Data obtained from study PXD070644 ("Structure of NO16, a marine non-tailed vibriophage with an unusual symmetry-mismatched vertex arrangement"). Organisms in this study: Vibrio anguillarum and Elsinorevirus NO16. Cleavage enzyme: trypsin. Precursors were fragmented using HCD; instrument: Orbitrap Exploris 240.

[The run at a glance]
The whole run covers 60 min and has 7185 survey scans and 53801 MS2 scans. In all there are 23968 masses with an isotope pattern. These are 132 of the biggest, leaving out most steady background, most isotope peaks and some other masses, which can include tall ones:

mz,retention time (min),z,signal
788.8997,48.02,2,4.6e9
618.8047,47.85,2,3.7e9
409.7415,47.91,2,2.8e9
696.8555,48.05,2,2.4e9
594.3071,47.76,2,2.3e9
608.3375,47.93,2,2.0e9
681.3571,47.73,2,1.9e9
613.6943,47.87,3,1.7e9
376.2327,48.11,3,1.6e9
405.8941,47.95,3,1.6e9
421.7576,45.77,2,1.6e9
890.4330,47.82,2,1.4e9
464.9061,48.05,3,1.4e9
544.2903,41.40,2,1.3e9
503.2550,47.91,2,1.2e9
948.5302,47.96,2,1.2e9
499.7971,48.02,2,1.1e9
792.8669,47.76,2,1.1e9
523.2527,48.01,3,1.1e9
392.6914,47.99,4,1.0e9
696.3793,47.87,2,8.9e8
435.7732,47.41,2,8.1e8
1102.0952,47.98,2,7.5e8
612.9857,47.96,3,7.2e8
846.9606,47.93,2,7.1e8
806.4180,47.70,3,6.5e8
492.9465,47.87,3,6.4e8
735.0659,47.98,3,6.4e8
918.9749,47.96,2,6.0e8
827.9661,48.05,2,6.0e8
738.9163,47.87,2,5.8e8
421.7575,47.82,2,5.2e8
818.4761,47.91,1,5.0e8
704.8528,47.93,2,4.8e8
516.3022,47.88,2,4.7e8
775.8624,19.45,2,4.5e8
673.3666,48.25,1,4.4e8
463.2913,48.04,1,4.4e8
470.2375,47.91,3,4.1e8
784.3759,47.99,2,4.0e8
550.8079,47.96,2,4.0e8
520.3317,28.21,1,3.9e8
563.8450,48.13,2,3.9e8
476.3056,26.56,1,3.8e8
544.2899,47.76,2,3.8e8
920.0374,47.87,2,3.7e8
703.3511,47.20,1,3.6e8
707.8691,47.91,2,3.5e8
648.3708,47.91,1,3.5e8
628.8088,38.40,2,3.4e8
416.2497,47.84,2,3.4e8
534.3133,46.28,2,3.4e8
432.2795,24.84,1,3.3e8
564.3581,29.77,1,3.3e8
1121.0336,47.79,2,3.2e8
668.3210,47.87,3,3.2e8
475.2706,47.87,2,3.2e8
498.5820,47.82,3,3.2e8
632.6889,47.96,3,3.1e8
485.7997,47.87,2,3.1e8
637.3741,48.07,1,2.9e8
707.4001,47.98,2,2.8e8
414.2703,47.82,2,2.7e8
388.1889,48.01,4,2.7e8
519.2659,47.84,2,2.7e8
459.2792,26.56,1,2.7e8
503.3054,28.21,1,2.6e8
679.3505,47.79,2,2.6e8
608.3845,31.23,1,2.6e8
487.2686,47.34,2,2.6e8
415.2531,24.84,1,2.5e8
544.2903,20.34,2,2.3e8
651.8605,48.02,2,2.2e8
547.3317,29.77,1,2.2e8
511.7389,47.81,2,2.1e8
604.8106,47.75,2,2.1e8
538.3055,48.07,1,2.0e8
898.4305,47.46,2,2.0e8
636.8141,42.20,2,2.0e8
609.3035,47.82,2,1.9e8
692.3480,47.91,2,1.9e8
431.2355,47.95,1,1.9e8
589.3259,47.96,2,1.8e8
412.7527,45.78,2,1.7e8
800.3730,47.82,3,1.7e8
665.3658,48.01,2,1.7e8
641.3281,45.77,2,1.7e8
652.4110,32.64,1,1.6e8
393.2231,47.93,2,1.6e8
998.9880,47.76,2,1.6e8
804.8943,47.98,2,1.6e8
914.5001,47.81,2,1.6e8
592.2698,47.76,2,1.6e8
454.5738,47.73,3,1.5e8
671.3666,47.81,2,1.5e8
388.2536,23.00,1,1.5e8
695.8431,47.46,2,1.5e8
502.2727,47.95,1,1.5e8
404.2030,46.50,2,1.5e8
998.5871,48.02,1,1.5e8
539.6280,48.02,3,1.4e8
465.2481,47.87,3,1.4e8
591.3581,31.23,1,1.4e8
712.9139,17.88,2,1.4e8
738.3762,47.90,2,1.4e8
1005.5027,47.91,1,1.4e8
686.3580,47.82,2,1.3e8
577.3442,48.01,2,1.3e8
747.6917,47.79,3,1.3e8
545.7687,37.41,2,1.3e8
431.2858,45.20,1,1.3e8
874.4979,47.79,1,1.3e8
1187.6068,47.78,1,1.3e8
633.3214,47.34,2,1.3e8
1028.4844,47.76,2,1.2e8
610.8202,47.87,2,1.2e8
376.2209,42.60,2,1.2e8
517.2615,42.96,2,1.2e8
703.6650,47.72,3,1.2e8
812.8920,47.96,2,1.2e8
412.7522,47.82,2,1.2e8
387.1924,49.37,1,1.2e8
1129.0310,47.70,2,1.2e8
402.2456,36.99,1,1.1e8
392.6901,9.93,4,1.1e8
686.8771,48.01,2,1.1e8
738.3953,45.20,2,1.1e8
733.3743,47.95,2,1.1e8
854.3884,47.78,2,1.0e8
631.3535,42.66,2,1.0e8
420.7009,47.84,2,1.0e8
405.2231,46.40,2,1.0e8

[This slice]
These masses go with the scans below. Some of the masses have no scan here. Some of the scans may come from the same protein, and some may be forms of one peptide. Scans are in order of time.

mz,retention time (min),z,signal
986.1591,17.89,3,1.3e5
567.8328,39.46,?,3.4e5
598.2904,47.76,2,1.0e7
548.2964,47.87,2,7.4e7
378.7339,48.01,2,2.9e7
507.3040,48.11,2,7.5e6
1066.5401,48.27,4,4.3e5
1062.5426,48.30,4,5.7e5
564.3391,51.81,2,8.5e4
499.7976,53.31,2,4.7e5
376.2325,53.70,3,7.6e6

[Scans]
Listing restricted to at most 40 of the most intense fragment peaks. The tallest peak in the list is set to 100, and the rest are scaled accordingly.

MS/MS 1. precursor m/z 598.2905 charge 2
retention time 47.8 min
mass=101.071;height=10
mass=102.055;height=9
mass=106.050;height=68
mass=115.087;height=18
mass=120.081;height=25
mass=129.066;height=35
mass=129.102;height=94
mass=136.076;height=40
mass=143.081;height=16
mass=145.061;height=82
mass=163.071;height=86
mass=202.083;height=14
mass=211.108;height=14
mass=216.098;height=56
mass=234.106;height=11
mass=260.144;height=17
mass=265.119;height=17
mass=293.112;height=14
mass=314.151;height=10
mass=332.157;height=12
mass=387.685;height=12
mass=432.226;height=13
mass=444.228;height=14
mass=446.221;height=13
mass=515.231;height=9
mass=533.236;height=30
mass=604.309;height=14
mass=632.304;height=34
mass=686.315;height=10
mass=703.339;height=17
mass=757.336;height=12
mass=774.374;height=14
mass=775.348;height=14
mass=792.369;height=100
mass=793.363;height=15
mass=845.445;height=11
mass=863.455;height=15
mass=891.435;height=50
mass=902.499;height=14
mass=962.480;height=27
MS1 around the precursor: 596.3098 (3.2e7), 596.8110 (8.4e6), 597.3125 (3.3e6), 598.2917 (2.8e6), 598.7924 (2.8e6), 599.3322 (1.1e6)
Peak annotations:
mz,ion
106.05,y1
163.07,y2
234.11,y3
260.14,b2
444.23,b4
792.37,b7
891.44,b8
446.22,b8^2
962.48,b9
145.06,y2-H2O
216.10,y3-H2O
774.37,b7-H2O
775.35,b7-NH3
387.69,b7-H2O^2
101.07,int AG-CO
115.09,int AA-CO
129.07,int AG
143.08,int AA
202.08,int SN
533.24,int PSFSN
632.30,int PSFSNV
120.08,Imm-F
Putative peptide: KMPSFSNVAAGS
Reliability: almost certain
Alternative assignments: none

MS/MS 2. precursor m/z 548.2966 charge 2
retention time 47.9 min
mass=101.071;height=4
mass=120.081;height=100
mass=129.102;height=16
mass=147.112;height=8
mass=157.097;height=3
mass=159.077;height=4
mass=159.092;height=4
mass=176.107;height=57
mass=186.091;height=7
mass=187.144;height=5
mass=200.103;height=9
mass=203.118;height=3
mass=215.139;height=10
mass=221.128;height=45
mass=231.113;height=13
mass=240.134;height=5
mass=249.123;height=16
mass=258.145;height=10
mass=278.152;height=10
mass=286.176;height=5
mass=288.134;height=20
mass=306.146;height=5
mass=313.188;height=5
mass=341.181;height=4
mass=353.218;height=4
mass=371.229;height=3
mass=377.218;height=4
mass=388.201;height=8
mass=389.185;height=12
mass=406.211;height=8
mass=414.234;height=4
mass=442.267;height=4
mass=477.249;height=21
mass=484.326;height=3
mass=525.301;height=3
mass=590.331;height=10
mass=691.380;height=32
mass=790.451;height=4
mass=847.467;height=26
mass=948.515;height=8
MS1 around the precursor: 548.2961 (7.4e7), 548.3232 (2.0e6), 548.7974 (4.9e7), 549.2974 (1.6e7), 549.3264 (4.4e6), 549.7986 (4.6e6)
Peak annotations:
mz,ion
147.11,y1
278.15,y2
406.21,y3
477.25,y4
590.33,y5
691.38,y6
790.45,y7
847.47,y8
948.52,y9
249.12,b2
306.15,b3
129.10,y1-H2O
388.20,y3-H2O
389.19,y3-NH3
231.11,b2-H2O
288.13,b3-H2O
221.13,a2
157.10,int GV
159.08,int TG
187.14,int TL-CO
200.10,int AQ
215.14,int TL
240.13,int TGV-H2O
258.15,int TGV
286.18,int TLA
313.19,int LAQ
371.23,int GVTL
414.23,int TLAQ
101.07,Imm-Q
120.08,Imm-F
Putative peptide: FTGVTLAQMK
Reliability: almost certain
Alternative assignments: none

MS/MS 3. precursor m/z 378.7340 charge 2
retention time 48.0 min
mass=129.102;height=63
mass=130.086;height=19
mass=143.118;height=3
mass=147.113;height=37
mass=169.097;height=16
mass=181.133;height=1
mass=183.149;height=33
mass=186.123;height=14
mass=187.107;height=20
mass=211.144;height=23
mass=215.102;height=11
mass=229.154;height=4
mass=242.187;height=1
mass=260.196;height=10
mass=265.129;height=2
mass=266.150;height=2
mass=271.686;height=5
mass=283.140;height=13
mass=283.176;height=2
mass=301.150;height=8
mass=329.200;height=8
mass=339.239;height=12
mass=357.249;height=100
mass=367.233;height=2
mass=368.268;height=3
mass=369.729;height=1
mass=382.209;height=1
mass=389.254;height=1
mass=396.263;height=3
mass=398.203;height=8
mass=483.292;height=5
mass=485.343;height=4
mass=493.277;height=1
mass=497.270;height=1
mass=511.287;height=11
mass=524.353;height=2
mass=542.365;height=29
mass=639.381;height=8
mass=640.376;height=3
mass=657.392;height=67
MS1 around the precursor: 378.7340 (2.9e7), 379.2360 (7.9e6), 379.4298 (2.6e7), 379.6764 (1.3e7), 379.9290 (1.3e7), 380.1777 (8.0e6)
Peak annotations:
mz,ion
147.11,y1
260.20,y2
357.25,y3
485.34,y4
542.37,y5
271.69,y5^2
657.39,y6
329.20,y6^2
215.10,b2
497.27,b5
129.10,y1-H2O
130.09,y1-NH3
242.19,y2-H2O
339.24,y3-H2O
639.38,y6-H2O
382.21,b4-H2O
187.11,a2
369.73,precursor-H2O^2
183.15,int PI-CO
186.12,int GK
211.14,int PI
283.18,int GKP
301.15,int DGK
398.20,int DGKP
Putative peptide: VDGKPIK
Reliability: almost certain
Alternative assignments: none

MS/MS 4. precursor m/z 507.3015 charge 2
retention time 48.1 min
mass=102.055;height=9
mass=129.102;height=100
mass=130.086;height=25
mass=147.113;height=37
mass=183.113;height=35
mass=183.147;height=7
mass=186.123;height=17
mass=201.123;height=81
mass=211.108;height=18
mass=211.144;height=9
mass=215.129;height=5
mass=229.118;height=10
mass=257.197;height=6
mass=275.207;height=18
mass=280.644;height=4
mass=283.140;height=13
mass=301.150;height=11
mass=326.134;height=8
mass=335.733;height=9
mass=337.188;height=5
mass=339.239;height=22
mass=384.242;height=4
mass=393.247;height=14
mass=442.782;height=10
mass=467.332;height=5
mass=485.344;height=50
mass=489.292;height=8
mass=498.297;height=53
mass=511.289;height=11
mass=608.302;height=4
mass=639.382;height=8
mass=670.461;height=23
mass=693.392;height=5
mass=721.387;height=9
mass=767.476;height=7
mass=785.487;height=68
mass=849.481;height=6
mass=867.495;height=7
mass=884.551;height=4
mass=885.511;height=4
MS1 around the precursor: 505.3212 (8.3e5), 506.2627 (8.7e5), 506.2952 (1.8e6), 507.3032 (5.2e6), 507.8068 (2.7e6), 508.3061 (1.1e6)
Peak annotations:
mz,ion
147.11,y1
275.21,y2
485.34,y4
670.46,y6
335.73,y6^2
785.49,y7
393.25,y7^2
884.55,y8
442.78,y8^2
229.12,b2
867.50,b8
129.10,y1-H2O
130.09,y1-NH3
257.20,y2-H2O
467.33,y4-H2O
767.48,y7-H2O
384.24,y7-H2O^2
211.11,b2-H2O
326.13,b3-H2O
608.30,b6-H2O
721.39,b7-H2O
849.48,b8-H2O
102.06,a1
201.12,a2
498.30,precursor-H2O^2
183.15,int PI-CO
186.12,int GK
211.14,int PI
301.15,int DGK
339.24,int KPI
Putative peptide: EVDGKPIKK
Reliability: almost certain
Alternative assignments: none

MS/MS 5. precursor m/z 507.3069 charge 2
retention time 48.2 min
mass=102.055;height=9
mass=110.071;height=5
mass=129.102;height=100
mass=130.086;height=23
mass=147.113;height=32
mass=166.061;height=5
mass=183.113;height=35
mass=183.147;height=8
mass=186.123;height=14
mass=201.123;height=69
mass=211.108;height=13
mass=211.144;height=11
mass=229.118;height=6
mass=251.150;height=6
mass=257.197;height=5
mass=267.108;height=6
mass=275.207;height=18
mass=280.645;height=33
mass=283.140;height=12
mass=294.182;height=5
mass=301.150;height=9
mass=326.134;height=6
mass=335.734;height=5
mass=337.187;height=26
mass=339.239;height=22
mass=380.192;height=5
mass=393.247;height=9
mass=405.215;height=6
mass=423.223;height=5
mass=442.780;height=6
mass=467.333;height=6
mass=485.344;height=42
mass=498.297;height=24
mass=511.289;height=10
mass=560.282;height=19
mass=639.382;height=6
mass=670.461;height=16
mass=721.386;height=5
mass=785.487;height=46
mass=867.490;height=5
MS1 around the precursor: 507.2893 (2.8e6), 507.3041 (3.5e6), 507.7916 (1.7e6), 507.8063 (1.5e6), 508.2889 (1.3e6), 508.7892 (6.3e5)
The same precursor as scan 4 and at about the same time. Shared peaks include scan 4's y1, y2, y4, y6, y6^2, y7, y7^2 and y8^2.
Peak annotations:
mz,ion
147.11,y1
275.21,y2
485.34,y4
670.46,y6
335.73,y6^2
785.49,y7
393.25,y7^2
442.78,y8^2
229.12,b2
867.49,b8
129.10,y1-H2O
130.09,y1-NH3
257.20,y2-H2O
467.33,y4-H2O
211.11,b2-H2O
326.13,b3-H2O
721.39,b7-H2O
102.06,a1
201.12,a2
498.30,precursor-H2O^2
183.15,int PI-CO
186.12,int GK
211.14,int PI
301.15,int DGK
339.24,int KPI
Putative peptide: EVDGKPIKK
Reliability: highly likely
Alternative assignments: none

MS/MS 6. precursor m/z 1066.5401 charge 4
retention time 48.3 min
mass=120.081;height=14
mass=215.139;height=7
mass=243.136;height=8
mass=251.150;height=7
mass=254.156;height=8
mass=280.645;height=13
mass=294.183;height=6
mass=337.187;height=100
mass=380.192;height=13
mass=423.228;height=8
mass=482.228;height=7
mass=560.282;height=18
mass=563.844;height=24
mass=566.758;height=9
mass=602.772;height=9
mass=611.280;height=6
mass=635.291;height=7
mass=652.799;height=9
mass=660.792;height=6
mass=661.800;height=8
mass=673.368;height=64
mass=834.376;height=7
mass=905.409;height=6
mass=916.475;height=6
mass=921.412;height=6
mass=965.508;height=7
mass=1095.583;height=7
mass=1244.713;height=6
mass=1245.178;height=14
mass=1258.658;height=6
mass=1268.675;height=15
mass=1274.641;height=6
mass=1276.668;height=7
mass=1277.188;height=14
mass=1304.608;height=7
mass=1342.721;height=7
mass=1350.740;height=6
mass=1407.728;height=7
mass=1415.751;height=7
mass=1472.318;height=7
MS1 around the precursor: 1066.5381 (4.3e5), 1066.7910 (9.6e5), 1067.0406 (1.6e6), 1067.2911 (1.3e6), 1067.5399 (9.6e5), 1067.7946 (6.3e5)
Peak annotations:
mz,ion
1095.58,y10
1258.66,y11
1268.68,y22^2
921.41,b9
673.37,y6-H2O
337.19,y6-H2O^2
215.14,int TL
243.14,int LE
251.15,int LH
120.08,Imm-F
Putative peptide: M(+15.99)PSFSNVAAGSTATLEFPLGLSYHFLHLYFTGVTLAQMK
Reliability: about even
Alternative assignments: MPSFSNVAAGSTATLEFPLGLSYHFLHLYFTGVTLAQM(+15.99)K, less likely

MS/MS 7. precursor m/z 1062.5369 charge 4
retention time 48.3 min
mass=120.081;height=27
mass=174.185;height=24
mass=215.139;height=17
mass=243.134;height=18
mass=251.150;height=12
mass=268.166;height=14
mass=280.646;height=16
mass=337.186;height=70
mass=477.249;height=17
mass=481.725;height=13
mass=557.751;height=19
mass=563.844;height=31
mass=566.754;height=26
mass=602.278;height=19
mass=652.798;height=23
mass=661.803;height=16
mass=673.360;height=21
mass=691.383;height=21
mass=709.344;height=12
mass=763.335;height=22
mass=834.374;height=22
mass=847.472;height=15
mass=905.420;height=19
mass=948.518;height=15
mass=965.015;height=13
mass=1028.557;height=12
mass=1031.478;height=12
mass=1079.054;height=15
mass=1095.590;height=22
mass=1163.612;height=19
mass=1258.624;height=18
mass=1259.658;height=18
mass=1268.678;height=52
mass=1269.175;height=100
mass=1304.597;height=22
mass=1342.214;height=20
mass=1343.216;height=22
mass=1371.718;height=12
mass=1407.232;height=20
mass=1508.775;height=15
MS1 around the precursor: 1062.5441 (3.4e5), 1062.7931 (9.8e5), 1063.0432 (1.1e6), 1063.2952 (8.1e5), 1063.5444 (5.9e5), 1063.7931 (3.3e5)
Against scan 2, the neutral mass is about 3151.54 Da heavier. The peaks in common include that scan's y4, y6, y8 and y9.
Peak annotations:
mz,ion
477.25,y4
691.38,y6
847.47,y8
948.52,y9
1095.59,y10
1371.72,y12
1508.78,y13
1163.61,y20^2
1268.68,y22^2
1342.21,y23^2
763.34,b7
834.37,b8
905.42,b9
337.19,y6-H2O^2
1259.66,y22-H2O^2
1304.60,b14-H2O
215.14,int TL
243.13,int LE
251.15,int LH
268.17,int PLG
120.08,Imm-F
1269.18,y22^2 13C
Putative peptide: MPSFSNVAAGSTATLEFPLGLSYHFLHLYFTGVTLAQMK
Reliability: highly likely
Alternative assignments: none

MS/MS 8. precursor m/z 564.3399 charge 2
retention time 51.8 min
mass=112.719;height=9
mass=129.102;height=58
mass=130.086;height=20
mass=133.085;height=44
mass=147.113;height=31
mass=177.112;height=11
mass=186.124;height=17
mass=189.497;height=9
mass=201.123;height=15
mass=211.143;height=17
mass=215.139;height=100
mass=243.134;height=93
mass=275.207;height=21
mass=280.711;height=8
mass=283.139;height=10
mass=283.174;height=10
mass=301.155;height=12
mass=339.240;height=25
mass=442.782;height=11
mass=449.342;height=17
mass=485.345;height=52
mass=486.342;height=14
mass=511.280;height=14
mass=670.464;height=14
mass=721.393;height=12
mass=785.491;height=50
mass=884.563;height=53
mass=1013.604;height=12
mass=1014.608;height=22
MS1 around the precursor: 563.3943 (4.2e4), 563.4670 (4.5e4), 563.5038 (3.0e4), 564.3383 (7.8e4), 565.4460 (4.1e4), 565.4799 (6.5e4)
Peak annotations:
mz,ion
147.11,y1
275.21,y2
485.35,y4
670.46,y6
785.49,y7
884.56,y8
442.78,y8^2
1013.60,y9
243.13,b2
129.10,y1-H2O
130.09,y1-NH3
721.39,b7-H2O
215.14,a2
186.12,int GK
211.14,int PI
283.17,int GKP
339.24,int KPI
1014.61,y9 13C
Putative peptide: IEVDGKPIKK with an M+1 precursor
Reliability: highly likely
Alternative assignments: none

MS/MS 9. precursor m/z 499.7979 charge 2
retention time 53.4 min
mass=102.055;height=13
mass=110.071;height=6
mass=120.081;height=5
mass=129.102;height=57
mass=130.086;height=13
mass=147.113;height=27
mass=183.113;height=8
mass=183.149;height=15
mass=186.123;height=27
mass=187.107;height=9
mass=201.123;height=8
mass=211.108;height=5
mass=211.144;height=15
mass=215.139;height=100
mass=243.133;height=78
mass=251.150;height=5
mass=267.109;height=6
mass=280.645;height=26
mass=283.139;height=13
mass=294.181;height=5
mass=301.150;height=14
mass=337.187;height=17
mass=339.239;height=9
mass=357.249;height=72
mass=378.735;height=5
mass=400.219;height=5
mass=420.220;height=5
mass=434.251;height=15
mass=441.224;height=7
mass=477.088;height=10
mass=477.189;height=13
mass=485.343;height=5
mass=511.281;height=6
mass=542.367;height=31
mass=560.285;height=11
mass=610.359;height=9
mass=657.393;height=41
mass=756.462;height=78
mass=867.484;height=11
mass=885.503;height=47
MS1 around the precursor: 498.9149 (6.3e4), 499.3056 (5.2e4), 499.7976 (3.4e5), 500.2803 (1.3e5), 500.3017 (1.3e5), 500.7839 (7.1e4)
Relative to scan 3, the neutral mass is about 242.13 Da heavier. The peaks in common include scan 3's y1, y3, y4, y5 and y6.
Peak annotations:
mz,ion
147.11,y1
357.25,y3
485.34,y4
542.37,y5
657.39,y6
756.46,y7
378.74,y7^2
885.50,y8
243.13,b2
129.10,y1-H2O
130.09,y1-NH3
339.24,y3-H2O
867.48,y8-H2O
434.25,y8-H2O^2
215.14,a2
183.15,int PI-CO
186.12,int GK
211.14,int PI
301.15,int DGK
400.22,int VDGK
102.06,Imm-E
Putative peptide: IEVDGKPIK
Reliability: almost certain
Alternative assignments: none

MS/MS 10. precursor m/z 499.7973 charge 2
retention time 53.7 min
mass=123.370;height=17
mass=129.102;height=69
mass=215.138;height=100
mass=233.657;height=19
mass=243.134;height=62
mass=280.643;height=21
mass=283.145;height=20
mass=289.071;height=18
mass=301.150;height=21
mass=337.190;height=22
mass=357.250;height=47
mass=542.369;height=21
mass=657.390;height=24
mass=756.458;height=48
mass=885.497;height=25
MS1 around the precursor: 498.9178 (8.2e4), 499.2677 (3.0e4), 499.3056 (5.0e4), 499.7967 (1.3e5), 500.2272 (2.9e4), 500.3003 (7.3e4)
Same precursor as scan 9 and at about the same time. Recurring here: scan 9's b2, y3, y5, y6, y7 and y8.
Peak annotations:
mz,ion
357.25,y3
542.37,y5
657.39,y6
756.46,y7
885.50,y8
243.13,b2
129.10,y1-H2O
215.14,a2
301.15,int DGK
Putative peptide: IEVDGKPIK
Reliability: almost certain
Alternative assignments: none

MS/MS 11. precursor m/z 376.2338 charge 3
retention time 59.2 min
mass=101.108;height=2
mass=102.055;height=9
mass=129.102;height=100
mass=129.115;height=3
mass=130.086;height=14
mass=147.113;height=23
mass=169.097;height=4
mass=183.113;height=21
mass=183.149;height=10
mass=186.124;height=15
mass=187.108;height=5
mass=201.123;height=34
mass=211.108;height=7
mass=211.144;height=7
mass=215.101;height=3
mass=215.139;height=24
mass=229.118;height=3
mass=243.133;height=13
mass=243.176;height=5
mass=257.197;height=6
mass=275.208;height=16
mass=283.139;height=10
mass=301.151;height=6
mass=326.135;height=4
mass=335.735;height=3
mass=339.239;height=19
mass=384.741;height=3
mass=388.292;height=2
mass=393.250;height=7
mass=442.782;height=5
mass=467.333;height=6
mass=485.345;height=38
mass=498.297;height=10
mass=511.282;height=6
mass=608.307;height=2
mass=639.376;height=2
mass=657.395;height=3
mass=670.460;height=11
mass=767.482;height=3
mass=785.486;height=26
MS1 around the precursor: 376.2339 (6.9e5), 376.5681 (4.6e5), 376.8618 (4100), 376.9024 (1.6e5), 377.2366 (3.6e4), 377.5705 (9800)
Relative to scan 5, this peptide measures about 113.08 Da heavier. Recurring here: that scan's y1, y2, y4, y6, y6^2, y7, y7^2 and y8^2.
Peak annotations:
mz,ion
147.11,y1
275.21,y2
388.29,y3
485.35,y4
243.18,y4^2
670.46,y6
335.74,y6^2
785.49,y7
393.25,y7^2
442.78,y8^2
243.13,b2
129.10,y1-H2O
130.09,y1-NH3
257.20,y2-H2O
467.33,y4-H2O
767.48,y7-H2O
498.30,y9-H2O^2
215.14,a2
183.15,int PI-CO
186.12,int GK
187.11,int VD-CO
201.12,int EV-CO
211.11,int EV-H2O
211.14,int PI
215.10,int VD
229.12,int EV
301.15,int DGK
339.24,int KPI
101.11,Imm-K
102.06,Imm-E
Putative peptide: IEVDGKPIKK
Reliability: almost certain
Alternative assignments: none

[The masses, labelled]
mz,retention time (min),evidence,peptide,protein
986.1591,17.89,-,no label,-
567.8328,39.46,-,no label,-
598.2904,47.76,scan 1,KMPSFSNVAAGS,Viral coat protein P2 N-terminal domain-containing protein (A0AAW4ARE3)
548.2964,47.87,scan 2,FTGVTLAQMK,Viral coat protein P2 N-terminal domain-containing protein (A0AAW4ARE3)
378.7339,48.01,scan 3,VDGKPIK,Viral coat protein P2 N-terminal domain-containing protein (A0AAW4ARE3)
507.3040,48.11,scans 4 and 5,EVDGKPIKK,Viral coat protein P2 N-terminal domain-containing protein (A0AAW4ARE3)
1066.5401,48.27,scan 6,M(+15.99)PSFSNVAAGSTATLEFPLGLSYHFLHLYFTGVTLAQMK (only a guess),"Viral coat protein P2 N-terminal domain-containing protein (A0AAW4ARE3), if the peptide is right"
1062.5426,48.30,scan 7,MPSFSNVAAGSTATLEFPLGLSYHFLHLYFTGVTLAQMK,Viral coat protein P2 N-terminal domain-containing protein (A0AAW4ARE3)
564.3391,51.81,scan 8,IEVDGKPIKK with an M+1 precursor,Viral coat protein P2 N-terminal domain-containing protein (A0AAW4ARE3)
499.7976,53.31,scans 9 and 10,IEVDGKPIK,Viral coat protein P2 N-terminal domain-containing protein (A0AAW4ARE3)
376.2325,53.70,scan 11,IEVDGKPIKK,Viral coat protein P2 N-terminal domain-containing protein (A0AAW4ARE3)

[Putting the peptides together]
- Scans 1, 2, 3, 4, 5, 7, 8, 9, 10 and 11: 7 peptides of Viral coat protein P2 N-terminal domain-containing protein (EAY07_15855, A0AAW4ARE3). These scans cover residues 7-46 and 50-59 of its 265 residues. Scan 6 may belong here too.